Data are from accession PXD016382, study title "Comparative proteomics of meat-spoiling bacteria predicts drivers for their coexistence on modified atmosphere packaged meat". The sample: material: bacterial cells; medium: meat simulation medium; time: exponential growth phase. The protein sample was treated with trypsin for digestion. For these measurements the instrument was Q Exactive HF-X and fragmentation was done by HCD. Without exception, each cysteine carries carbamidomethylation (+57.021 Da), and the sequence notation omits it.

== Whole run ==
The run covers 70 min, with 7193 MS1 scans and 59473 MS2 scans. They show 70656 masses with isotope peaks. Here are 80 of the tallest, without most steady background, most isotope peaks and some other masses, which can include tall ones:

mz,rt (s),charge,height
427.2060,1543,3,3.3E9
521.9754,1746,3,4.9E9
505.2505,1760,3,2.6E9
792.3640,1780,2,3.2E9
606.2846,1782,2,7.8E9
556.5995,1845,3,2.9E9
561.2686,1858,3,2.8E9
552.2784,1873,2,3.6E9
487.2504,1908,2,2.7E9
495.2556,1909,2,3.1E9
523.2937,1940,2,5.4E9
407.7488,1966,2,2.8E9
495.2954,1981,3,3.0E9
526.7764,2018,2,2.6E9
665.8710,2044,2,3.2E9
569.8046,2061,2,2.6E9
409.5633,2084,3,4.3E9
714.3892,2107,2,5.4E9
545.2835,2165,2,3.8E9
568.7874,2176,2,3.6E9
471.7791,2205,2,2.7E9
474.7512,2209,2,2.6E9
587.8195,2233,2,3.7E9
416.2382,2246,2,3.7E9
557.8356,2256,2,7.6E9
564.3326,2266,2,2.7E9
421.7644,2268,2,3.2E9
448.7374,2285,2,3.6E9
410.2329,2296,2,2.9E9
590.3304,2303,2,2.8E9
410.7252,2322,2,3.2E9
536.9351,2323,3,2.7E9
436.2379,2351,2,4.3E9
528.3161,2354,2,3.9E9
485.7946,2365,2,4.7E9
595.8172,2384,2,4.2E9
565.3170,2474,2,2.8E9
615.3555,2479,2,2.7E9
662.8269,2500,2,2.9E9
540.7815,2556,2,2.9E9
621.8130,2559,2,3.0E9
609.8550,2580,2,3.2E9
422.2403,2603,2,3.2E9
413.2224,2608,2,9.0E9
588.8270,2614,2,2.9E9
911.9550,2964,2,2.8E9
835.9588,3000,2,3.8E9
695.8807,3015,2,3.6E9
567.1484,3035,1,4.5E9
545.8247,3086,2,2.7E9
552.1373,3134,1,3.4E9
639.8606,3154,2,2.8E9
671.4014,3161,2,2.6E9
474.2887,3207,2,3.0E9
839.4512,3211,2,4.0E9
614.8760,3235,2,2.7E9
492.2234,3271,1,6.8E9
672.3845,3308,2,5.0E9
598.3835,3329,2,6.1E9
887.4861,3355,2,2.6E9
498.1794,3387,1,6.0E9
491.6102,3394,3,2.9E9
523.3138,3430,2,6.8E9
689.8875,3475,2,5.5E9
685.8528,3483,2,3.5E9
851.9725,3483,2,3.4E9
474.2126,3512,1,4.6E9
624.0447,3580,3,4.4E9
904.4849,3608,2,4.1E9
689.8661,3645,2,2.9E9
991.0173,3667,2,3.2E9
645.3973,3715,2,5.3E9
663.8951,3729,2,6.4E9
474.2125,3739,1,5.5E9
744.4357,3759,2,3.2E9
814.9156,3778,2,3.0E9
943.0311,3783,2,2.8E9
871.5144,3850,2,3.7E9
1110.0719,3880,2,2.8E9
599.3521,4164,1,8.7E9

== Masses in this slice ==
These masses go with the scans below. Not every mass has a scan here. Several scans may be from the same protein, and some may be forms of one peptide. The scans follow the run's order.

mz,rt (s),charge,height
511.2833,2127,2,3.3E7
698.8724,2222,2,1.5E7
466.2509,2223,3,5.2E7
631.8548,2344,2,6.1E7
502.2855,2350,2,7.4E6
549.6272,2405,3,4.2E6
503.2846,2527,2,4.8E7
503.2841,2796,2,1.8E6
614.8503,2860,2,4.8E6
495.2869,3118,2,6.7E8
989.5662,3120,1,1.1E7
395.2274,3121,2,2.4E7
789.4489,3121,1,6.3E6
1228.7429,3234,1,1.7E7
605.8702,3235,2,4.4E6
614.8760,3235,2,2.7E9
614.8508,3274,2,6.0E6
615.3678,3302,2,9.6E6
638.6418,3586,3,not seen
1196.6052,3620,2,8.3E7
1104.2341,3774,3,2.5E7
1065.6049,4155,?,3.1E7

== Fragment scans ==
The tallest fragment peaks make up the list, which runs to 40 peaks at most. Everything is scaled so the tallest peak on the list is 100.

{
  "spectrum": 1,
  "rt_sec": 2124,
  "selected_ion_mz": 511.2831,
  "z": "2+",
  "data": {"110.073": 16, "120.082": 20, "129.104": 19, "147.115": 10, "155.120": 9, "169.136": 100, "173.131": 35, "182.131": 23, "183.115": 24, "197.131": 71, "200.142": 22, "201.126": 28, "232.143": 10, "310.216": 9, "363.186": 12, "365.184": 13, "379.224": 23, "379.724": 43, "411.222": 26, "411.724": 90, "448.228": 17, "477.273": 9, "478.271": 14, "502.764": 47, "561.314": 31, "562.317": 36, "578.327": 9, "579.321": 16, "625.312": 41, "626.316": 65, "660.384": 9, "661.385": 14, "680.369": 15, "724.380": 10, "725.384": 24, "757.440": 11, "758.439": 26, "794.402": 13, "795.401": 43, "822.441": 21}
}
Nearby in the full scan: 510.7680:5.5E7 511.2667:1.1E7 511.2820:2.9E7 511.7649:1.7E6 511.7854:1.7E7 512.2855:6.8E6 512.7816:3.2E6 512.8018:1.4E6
Ion assignments:
502.76 → prec-NH3++
625.31 → y5
173.13 → a2
561.31 → y5-CH4SO
201.13 → b2
411.22 → y7++
183.12 → b2-H2O
379.22 → y7-CH4SO++
129.10 → y1-H2O
448.23 → y4-CH4SO
757.44 → y7-CH4SO
724.38 → y6
147.12 → y1
310.22 → int(PVL)
660.38 → y6-CH4SO
Peptide candidates:
1) LSPVLAM(ox)M(ox)K | very strong, 99%
From: Aldehyde-alcohol dehydrogenase (CKN69_12380, A0A2R8A1J6)

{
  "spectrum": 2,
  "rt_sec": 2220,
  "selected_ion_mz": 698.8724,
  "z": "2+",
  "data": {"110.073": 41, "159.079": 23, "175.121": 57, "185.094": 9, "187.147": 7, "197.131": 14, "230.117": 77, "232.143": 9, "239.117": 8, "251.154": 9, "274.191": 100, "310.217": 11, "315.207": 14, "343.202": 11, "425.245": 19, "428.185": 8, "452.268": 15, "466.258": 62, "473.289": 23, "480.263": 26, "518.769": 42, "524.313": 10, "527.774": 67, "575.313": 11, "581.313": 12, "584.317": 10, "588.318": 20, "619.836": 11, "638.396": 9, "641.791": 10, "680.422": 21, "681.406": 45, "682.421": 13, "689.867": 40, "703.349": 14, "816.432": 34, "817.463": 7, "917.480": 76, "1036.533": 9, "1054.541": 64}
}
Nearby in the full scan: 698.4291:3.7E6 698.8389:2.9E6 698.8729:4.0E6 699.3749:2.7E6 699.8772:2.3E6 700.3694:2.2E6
Ion assignments:
230.12 → b3
917.48 → y8
527.77 → y9++
1054.54 → y9
175.12 → y1
518.77 → y9-H2O++
110.07 → Imm-H
689.87 → prec-H2O++
816.43 → y7
480.26 → b5
159.08 → b2
473.29 → y4
588.32 → y5
452.27 → a5
703.35 → y6
315.21 → a4
581.31 → b6
575.31 → y10-H2O++
343.20 → b4
619.84 → y11++
584.32 → y10++
251.15 → int(IH)
1036.53 → y9-H2O
239.12 → int(HT)
Peptide candidates:
1) SAAIHTLDDNLAR | very strong, 99%
From: Aldehyde-alcohol dehydrogenase (CKN69_12380, A0A2R8A1J6)

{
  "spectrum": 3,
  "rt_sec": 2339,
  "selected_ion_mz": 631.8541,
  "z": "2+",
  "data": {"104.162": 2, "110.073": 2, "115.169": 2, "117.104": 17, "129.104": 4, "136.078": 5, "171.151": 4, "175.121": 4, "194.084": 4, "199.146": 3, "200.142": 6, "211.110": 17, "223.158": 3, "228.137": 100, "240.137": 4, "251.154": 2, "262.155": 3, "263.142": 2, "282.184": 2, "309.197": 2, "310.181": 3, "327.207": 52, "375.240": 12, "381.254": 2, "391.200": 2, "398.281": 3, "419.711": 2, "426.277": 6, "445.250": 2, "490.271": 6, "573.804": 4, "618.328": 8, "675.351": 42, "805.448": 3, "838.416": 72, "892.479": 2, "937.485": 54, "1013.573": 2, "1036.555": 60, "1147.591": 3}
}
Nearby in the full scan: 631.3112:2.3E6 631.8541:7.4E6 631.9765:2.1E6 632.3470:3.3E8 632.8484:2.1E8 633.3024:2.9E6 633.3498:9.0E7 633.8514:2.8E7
Ion assignments:
240.14 → b2-H2O
892.48 → y8
Peptide candidates:
1) EKLSPVLAM(ox)MK | weak, 40%
2) EKLSPVLAMM(ox)K | very weak, 15%
The site of the modification is ambiguous.
From: Aldehyde-alcohol dehydrogenase (CKN69_12380, A0A2R8A1J6), if the peptide is right

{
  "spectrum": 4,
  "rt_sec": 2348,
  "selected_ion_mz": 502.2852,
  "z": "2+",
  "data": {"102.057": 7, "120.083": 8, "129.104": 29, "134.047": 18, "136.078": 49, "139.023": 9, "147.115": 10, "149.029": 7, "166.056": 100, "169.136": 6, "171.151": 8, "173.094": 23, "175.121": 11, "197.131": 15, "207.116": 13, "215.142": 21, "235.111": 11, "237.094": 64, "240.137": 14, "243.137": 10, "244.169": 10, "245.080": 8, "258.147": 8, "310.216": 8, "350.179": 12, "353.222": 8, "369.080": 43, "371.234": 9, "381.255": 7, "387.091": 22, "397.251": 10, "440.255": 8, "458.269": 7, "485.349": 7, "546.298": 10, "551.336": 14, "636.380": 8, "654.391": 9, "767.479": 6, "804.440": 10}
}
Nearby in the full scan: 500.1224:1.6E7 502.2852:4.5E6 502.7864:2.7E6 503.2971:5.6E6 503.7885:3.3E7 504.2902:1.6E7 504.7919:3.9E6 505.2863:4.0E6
Ion assignments:
166.06 → y1
237.09 → y2
173.09 → y2-CH4SO
197.13 → int(PV)
240.14 → b2-H2O
350.18 → y3
546.30 → y5
397.25 → int(LSPV)
371.23 → b3
654.39 → b6
310.22 → int(PVL)
636.38 → b6-H2O
353.22 → b3-H2O
440.26 → b4-H2O
258.15 → b2
102.06 → a1
458.27 → b4
381.26 → int(PVLA)
169.14 → int(PV-CO)
767.48 → b7
Peptide candidates:
1) EKLSPVLAM(ox) | very strong, 99%
From: Aldehyde-alcohol dehydrogenase (CKN69_12380, A0A2R8A1J6)

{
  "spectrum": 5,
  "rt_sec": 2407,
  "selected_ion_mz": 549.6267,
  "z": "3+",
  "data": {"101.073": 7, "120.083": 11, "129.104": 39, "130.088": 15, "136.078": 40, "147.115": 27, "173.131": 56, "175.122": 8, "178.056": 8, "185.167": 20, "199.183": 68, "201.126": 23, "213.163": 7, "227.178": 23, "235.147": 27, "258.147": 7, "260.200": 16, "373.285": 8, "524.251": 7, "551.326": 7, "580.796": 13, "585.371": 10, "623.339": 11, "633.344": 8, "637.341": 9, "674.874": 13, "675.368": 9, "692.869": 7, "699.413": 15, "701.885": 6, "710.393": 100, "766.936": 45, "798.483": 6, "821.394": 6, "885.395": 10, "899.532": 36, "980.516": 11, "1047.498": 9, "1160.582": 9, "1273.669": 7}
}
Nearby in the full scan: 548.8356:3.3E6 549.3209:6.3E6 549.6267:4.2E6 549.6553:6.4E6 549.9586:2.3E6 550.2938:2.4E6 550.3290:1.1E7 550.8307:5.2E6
Ion assignments:
136.08 → Imm-Y
147.12 → y1
235.15 → a2
130.09 → y1-NH3
120.08 → Imm-F
980.52 → y8
258.15 → y2-NH3
551.33 → y4
692.87 → y11++
Peptide candidates:
1) VYFEKN(deam)SVQYLQK | weak, 50%
2) VYFEKNSVQ(deam)YLQK | very weak, 5%
The site of the modification is ambiguous.
From: Aldehyde-alcohol dehydrogenase (CKN69_12380, A0A2R8A1J6), if the peptide is right

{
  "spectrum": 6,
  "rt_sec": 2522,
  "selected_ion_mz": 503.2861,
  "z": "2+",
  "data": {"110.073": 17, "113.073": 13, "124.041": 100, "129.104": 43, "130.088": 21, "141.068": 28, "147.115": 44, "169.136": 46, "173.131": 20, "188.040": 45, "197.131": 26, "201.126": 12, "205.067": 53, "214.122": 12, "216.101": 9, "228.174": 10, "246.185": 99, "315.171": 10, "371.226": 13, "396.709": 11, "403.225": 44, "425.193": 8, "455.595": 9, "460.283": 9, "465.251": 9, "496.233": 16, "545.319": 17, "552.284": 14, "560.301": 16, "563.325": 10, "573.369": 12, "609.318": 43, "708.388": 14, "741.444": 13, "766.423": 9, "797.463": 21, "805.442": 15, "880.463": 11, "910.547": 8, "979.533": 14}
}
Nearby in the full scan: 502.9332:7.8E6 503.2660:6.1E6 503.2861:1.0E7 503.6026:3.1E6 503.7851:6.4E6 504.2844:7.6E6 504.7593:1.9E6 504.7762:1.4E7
Ion assignments:
147.12 → y1
403.23 → y7++
129.10 → y1-H2O
609.32 → y5
130.09 → y1-NH3
173.13 → a2
545.32 → y5-CH4SO
496.23 → y4
805.44 → y7
708.39 → y6
741.44 → y7-CH4SO
371.23 → y7-CH4SO++
201.13 → b2
425.19 → y3
Peptide candidates:
1) LSPVLAM(ox)MK | weak, 50%
2) LSPVLAMM(ox)K | weak, 50%
The site of the modification is ambiguous.
From: Aldehyde-alcohol dehydrogenase (CKN69_12380, A0A2R8A1J6)

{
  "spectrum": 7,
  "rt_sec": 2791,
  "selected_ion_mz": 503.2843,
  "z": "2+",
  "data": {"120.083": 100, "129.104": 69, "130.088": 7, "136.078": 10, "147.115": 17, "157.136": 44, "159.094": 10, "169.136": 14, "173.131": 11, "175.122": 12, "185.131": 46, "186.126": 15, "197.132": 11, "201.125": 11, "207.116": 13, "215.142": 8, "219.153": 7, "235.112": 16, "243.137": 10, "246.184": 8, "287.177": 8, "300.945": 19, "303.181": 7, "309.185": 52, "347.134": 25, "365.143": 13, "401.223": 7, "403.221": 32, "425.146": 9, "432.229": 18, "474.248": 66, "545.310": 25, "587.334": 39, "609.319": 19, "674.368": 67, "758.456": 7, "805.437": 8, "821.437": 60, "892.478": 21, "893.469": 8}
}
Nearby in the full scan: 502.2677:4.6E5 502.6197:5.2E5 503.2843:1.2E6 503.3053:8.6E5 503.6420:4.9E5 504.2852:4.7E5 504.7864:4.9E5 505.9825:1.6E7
Compared with scan 1, this peptide measures about 16.00 Da lighter. Recurring here: scan 1's b2 and y1. Moved by the same mass, divided by the ion's charge: scan 1's y5 to 609.32, y7++ to 403.22.
Ion assignments:
129.10 → y1-H2O
403.22 → y7++
892.48 → y8
609.32 → y5
147.12 → y1
173.13 → a2
201.13 → b2
805.44 → y7
130.09 → y1-NH3
Peptide candidates:
1) LSPVLAM(ox)MK | weak, 50%
2) LSPVLAMM(ox)K | weak, 40%
The site of the modification is ambiguous.
From: Aldehyde-alcohol dehydrogenase (CKN69_12380, A0A2R8A1J6)

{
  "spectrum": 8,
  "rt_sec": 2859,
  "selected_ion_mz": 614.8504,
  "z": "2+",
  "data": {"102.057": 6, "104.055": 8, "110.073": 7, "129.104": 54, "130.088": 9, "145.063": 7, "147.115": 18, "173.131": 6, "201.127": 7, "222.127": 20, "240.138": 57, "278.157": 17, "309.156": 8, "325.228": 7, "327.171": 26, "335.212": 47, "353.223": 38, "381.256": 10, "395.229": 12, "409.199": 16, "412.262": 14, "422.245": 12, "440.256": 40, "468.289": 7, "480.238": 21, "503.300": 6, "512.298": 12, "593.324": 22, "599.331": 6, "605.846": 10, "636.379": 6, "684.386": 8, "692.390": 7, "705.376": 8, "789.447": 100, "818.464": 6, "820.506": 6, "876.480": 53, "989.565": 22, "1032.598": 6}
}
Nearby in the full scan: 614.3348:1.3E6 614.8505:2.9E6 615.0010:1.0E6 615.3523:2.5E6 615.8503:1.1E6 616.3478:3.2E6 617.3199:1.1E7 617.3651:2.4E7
Ion assignments:
789.45 → y7
240.14 → b2
129.10 → y1-H2O
876.48 → y8
335.21 → b3-H2O
440.26 → b4
353.22 → b3
593.32 → y5
989.57 → y9
480.24 → y4
222.13 → b2-H2O
147.12 → y1
278.16 → y2
409.20 → y3
412.26 → a4
512.30 → int(PVLAM)
422.25 → b4-H2O
395.23 → y7++
381.26 → int(PVLA)
605.85 → prec-H2O++
130.09 → y1-NH3
104.06 → Imm-M
325.23 → a3
201.13 → int(LS)
692.39 → y6
102.06 → Imm-E
173.13 → int(LS-CO)
820.51 → b8
636.38 → b6
Peptide candidates:
1) (pyro)-EKLSPVLAMMK | moderate, 75%
From: Aldehyde-alcohol dehydrogenase (CKN69_12380, A0A2R8A1J6), if the peptide is right

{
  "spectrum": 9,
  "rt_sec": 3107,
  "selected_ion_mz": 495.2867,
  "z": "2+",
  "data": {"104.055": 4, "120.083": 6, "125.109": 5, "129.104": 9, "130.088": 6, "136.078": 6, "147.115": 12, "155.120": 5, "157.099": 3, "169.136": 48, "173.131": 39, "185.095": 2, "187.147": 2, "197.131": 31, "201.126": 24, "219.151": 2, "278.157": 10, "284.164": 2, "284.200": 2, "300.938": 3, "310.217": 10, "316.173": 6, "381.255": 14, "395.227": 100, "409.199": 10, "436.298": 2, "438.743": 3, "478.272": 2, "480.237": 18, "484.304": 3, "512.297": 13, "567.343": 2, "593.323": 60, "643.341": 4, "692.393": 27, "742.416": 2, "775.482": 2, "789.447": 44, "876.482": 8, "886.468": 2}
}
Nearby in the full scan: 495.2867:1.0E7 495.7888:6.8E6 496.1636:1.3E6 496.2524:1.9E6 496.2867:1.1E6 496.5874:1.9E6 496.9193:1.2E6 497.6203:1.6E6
Relative to scan 1, this peptide measures about 31.99 Da lighter. Shared peaks include that scan's b2 and y1. Shifted by that mass, divided by the ion's charge: scan 1's y5 to 593.32, y6 to 692.39, y7++ to 395.23.
Ion assignments:
395.23 → y7++
593.32 → y5
169.14 → int(PV-CO)
789.45 → y7
173.13 → a2
197.13 → int(PV)
692.39 → y6
201.13 → b2
480.24 → y4
381.26 → int(PVLA)
512.30 → int(PVLAM)
147.12 → y1
278.16 → y2
409.20 → y3
310.22 → int(PVL)
129.10 → y1-H2O
876.48 → y8
316.17 → int(LAM)
130.09 → y1-NH3
643.34 → int(PVLAMM)
104.06 → Imm-M
438.74 → y8++
157.10 → int(SP-CO)
185.10 → int(SP)
284.16 → int(SPV)
284.20 → int(VLA)
Peptide candidates:
1) LSPVLAMMK | very strong, 99%
From: Aldehyde-alcohol dehydrogenase (CKN69_12380, A0A2R8A1J6)

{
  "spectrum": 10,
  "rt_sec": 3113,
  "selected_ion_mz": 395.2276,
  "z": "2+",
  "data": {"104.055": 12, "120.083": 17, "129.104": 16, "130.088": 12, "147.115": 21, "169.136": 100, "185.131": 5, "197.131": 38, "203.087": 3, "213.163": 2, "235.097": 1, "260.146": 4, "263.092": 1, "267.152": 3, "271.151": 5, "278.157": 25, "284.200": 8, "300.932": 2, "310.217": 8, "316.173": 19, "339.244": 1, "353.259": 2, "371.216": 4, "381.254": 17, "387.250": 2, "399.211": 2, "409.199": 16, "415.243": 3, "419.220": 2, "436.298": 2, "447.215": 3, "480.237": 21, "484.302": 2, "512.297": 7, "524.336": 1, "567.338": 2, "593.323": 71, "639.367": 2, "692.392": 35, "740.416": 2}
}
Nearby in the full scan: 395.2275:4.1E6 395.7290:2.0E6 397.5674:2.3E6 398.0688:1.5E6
Against scan 9, the neutral mass is about 200.12 Da lighter. The peaks in common include scan 9's y1, y2, y3, y4, y5 and y6.
Ion assignments:
169.14 → a2
593.32 → y5
197.13 → b2
692.39 → y6
278.16 → y2
147.12 → y1
480.24 → y4
316.17 → int(LAM)
381.25 → b4
409.20 → y3
129.10 → y1-H2O
130.09 → y1-NH3
104.06 → Imm-M
284.20 → int(VLA)
310.22 → b3
512.30 → b5
185.13 → int(LA)
260.15 → y2-H2O
415.24 → int(VLAM)
447.22 → int(LAMM)
203.09 → int(AM)
213.16 → int(VL)
484.30 → a5
353.26 → a4
235.10 → int(MM-CO)
263.09 → int(MM)
Peptide candidates:
1) PVLAMMK | very strong, 99%
From: Aldehyde-alcohol dehydrogenase (CKN69_12380, A0A2R8A1J6)

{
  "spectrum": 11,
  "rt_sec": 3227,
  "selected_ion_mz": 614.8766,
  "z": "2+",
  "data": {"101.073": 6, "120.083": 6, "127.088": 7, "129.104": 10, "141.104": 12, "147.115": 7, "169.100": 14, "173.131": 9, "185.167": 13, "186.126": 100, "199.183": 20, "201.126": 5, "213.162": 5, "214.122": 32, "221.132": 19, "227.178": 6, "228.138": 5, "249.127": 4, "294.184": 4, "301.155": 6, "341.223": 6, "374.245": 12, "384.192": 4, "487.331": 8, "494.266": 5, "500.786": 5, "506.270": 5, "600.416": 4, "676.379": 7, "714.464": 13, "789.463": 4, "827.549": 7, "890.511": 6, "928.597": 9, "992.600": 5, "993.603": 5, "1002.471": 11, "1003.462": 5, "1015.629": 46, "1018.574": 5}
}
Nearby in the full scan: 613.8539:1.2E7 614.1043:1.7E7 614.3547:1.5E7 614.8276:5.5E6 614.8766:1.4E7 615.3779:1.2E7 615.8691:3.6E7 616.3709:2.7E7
Ion assignments:
186.13 → a2
1015.63 → y9
214.12 → b2
199.18 → int(LL-CO)
714.46 → y6
374.25 → y3
129.10 → y1-H2O
928.60 → y8
487.33 → y4
827.55 → y7
147.12 → y1
301.16 → b3
227.18 → int(LL)
228.14 → int(IN)
600.42 → y5
384.19 → b4-H2O
Peptide candidates:
1) NVSTINLLNIK | very strong, 99%
From: Aldehyde-alcohol dehydrogenase (CKN69_12380, A0A2R8A1J6)
Apparently also in the isolation window: VIQTIGILMDK, 2+, precursor 615.87. Ions: b2 213.16, b3 341.22, y4 506.27, y6 676.38, y7 789.46, y8 890.51, y9 1018.57

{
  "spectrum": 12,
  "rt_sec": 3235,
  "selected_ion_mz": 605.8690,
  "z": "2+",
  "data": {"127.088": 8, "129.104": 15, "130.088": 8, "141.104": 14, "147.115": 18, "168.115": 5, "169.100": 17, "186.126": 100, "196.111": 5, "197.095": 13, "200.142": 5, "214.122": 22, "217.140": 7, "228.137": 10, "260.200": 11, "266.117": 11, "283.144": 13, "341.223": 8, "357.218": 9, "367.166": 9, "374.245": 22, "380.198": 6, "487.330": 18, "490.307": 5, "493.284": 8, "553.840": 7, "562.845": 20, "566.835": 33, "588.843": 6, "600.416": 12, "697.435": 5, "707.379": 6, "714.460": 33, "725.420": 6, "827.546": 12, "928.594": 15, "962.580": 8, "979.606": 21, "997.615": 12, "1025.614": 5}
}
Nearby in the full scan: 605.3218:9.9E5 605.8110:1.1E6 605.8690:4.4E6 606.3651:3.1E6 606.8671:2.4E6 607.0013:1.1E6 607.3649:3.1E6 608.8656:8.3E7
Relative to scan 11, the neutral mass is about 18.02 Da lighter. Recurring here: scan 11's b2, y1, y3, y4, y5, y6, y7 and y8. Shifted by that mass: that scan's b3 to 283.14, y9 to 997.62.
Ion assignments:
186.13 → a2
714.46 → y6
374.25 → y3
214.12 → b2
979.61 → y9-H2O
147.12 → y1
487.33 → y4
169.10 → int(VS(-h2o))
129.10 → y1-H2O
928.59 → y8
141.10 → int(VS(-h2o)-CO)
283.14 → b3
197.10 → b2-NH3
827.55 → y7
997.62 → y9
600.42 → y5
260.20 → y2
266.12 → b3-NH3
228.14 → int(IN)
357.22 → y3-NH3
367.17 → b4-NH3
130.09 → y1-NH3
341.22 → int(INL)
707.38 → b7-NH3
200.14 → int(IN-CO)
490.31 → y9-H2O++
697.44 → y6-NH3
196.11 → b2-H2O
Peptide candidates:
1) NVS(-h2o)TINLLNIK | strong, 90%
From: Aldehyde-alcohol dehydrogenase (CKN69_12380, A0A2R8A1J6)

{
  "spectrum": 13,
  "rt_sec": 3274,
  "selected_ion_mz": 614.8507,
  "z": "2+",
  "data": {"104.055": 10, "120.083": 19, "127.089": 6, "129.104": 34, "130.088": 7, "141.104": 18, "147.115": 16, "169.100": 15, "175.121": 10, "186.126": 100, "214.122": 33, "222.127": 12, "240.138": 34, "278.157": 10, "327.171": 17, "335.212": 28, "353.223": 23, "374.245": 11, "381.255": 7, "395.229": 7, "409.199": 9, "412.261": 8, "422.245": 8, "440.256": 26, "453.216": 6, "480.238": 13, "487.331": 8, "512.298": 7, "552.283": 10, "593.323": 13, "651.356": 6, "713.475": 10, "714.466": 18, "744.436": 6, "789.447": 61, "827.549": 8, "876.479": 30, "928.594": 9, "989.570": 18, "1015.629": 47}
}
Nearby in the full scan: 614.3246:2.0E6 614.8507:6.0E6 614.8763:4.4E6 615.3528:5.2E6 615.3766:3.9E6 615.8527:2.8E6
Against scan 9, this peptide measures about 239.13 Da heavier. Recurring here: scan 9's y1, y2, y3, y4, y5, y7, y7++ and y8. Shifted by that mass: that scan's b2 to 440.26 (b4 here).
Ion assignments:
789.45 → y7
129.10 → y1-H2O
240.14 → b2
876.48 → y8
335.21 → b3-H2O
440.26 → b4
353.22 → b3
989.57 → y9
147.12 → y1
480.24 → y4
593.32 → y5
222.13 → b2-H2O
104.06 → Imm-M
278.16 → y2
409.20 → y3
422.25 → b4-H2O
412.26 → a4
130.09 → y1-NH3
512.30 → int(PVLAM)
381.26 → int(PVLA)
395.23 → y7++
Peptide candidates:
1) (pyro)-EKLSPVLAMMK | moderate, 70%
From: Aldehyde-alcohol dehydrogenase (CKN69_12380, A0A2R8A1J6), if the peptide is right

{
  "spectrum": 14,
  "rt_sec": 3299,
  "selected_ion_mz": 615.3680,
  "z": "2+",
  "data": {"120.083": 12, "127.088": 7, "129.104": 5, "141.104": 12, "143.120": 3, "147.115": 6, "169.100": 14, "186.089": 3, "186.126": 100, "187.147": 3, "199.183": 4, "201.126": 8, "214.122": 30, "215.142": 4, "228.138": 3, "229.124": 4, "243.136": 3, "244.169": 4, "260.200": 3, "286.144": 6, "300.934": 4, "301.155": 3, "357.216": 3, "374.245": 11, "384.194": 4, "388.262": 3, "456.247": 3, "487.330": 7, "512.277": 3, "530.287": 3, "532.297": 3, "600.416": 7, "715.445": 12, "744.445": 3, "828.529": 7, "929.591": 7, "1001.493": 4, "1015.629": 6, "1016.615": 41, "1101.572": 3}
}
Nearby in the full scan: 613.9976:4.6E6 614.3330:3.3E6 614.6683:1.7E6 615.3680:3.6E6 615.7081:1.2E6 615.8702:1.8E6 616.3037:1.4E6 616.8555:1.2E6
Relative to scan 11, this peptide measures about 0.98 Da heavier. Recurring here: scan 11's b2, b3, y1, y3, y4 and y5. Moved by the same mass: scan 11's y6 to 715.45, y7 to 828.53, y9 to 1016.62.
Ion assignments:
186.13 → a2
1016.62 → y9
214.12 → b2
715.45 → y6
374.25 → y3
201.13 → int(IN(deam)-CO)
828.53 → y7
600.42 → y5
487.33 → y4
147.12 → y1
129.10 → y1-H2O
384.19 → b4-H2O
215.14 → int(TI)
229.12 → int(IN(deam))
260.20 → y2
228.14 → int(LN)
301.16 → b3
357.22 → y3-NH3
187.15 → int(TI-CO)
Peptide candidates:
1) NVSTIN(deam)LLNIK | very strong, 99%
From: Aldehyde-alcohol dehydrogenase (CKN69_12380, A0A2R8A1J6)

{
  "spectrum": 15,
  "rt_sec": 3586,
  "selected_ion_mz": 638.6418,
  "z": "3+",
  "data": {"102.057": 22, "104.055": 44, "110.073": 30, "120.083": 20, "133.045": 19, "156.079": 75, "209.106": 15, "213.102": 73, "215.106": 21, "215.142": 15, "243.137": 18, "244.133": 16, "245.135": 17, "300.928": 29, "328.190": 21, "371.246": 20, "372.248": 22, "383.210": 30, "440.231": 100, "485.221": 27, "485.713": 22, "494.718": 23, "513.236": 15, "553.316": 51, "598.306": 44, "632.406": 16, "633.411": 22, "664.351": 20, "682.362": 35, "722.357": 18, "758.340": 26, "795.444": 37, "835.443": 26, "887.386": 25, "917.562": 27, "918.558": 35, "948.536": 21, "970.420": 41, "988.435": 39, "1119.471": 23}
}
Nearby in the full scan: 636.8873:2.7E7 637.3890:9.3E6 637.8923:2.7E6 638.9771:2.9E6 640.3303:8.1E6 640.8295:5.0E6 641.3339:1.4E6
Ion assignments:
440.23 → y5
156.08 → y1
213.10 → y2
553.32 → y6
598.31 → b5
104.06 → Imm-M
970.42 → b8-H2O
988.44 → b8
795.44 → y8
682.36 → y7
383.21 → y4
110.07 → Imm-H
485.22 → b4
758.34 → b6
887.39 → b7
1119.47 → b9
494.72 → b8++
485.71 → b8-H2O++
102.06 → Imm-E
664.35 → y7-H2O
120.08 → Imm-F
133.05 → Imm-C(cam)
243.14 → int(EL)
245.14 → int(ML)
209.11 → b2
215.14 → int(EL-CO)
Peptide candidates:
1) HAFELCETMLELGGLGH | very strong, 99%
From: Aldehyde-alcohol dehydrogenase (CKN69_12380, A0A2R8A1J6)

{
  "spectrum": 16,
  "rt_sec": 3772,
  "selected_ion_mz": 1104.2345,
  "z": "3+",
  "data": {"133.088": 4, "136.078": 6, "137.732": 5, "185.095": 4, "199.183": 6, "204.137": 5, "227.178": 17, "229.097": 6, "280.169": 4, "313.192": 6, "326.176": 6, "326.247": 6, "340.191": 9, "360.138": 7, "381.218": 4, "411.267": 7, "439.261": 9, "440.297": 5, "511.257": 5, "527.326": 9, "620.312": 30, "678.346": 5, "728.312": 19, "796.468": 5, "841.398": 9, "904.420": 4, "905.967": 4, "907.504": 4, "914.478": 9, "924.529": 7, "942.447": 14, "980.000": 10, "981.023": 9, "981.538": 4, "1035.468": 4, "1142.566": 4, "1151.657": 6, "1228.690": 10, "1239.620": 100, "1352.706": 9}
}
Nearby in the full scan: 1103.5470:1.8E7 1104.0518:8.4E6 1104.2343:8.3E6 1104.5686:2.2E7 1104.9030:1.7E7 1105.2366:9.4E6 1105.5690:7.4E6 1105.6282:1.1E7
Ion assignments:
1239.62 → y12
620.31 → y12++
728.31 → y7
227.18 → b2
942.45 → y9
527.33 → b5
841.40 → y8
1352.71 → y13
924.53 → b9
360.14 → int(NNM)
411.27 → int(IPSL)
1151.66 → b12
136.08 → Imm-Y
199.18 → a2
229.10 → int(NN)
326.25 → b3
440.30 → b4
511.26 → y5
796.47 → b8
204.14 → y2
1142.57 → y11
185.10 → int(SP)
907.50 → b9-NH3
Peptide candidates:
1) ILVNSPTAQGGIGDLYNNMIPSLTLGCGSYGK | strong, 90%
From: Aldehyde-alcohol dehydrogenase (CKN69_12380, A0A2R8A1J6)

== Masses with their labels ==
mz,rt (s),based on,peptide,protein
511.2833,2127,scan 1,LSPVLAM(ox)M(ox)K,Aldehyde-alcohol dehydrogenase (A0A2R8A1J6)
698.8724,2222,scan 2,SAAIHTLDDNLAR,Aldehyde-alcohol dehydrogenase (A0A2R8A1J6)
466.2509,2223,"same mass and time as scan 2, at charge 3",SAAIHTLDDNLAR,Aldehyde-alcohol dehydrogenase (A0A2R8A1J6)
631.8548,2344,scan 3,EKLSPVLAM(ox)MK (only a guess),"Aldehyde-alcohol dehydrogenase (A0A2R8A1J6), if the peptide is right"
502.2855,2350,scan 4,EKLSPVLAM(ox),Aldehyde-alcohol dehydrogenase (A0A2R8A1J6)
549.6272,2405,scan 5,VYFEKN(deam)SVQYLQK (only a guess),"Aldehyde-alcohol dehydrogenase (A0A2R8A1J6), if the peptide is right"
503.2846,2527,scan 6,LSPVLAM(ox)MK (site uncertain),Aldehyde-alcohol dehydrogenase (A0A2R8A1J6)
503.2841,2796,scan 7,LSPVLAM(ox)MK (site uncertain),Aldehyde-alcohol dehydrogenase (A0A2R8A1J6)
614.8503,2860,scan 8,(pyro)-EKLSPVLAMMK (uncertain),"Aldehyde-alcohol dehydrogenase (A0A2R8A1J6), if the peptide is right"
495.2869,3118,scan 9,LSPVLAMMK,Aldehyde-alcohol dehydrogenase (A0A2R8A1J6)
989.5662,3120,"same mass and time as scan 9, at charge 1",LSPVLAMMK,Aldehyde-alcohol dehydrogenase (A0A2R8A1J6)
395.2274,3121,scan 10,PVLAMMK,Aldehyde-alcohol dehydrogenase (A0A2R8A1J6)
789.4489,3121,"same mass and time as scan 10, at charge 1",PVLAMMK,Aldehyde-alcohol dehydrogenase (A0A2R8A1J6)
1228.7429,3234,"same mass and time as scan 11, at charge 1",NVSTINLLNIK,Aldehyde-alcohol dehydrogenase (A0A2R8A1J6)
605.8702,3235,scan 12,NVS(-h2o)TINLLNIK,Aldehyde-alcohol dehydrogenase (A0A2R8A1J6)
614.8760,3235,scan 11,NVSTINLLNIK,Aldehyde-alcohol dehydrogenase (A0A2R8A1J6)
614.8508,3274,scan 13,(pyro)-EKLSPVLAMMK (uncertain),"Aldehyde-alcohol dehydrogenase (A0A2R8A1J6), if the peptide is right"
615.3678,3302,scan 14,NVSTIN(deam)LLNIK,Aldehyde-alcohol dehydrogenase (A0A2R8A1J6)
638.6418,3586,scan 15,HAFELCETMLELGGLGH,Aldehyde-alcohol dehydrogenase (A0A2R8A1J6)
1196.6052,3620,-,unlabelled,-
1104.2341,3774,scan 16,ILVNSPTAQGGIGDLYNNMIPSLTLGCGSYGK,Aldehyde-alcohol dehydrogenase (A0A2R8A1J6)
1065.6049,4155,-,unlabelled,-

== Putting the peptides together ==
- Scans 1, 2, 4, 6, 7, 9, 10, 11, 12, 14, 15 and 16: 7 peptides of Aldehyde-alcohol dehydrogenase (CKN69_12380, A0A2R8A1J6). These scans cover residues 348-358, 364-393, 404-435 and 441-451 of its 867 residues. Scans 3, 5, 8 and 13 may belong here too.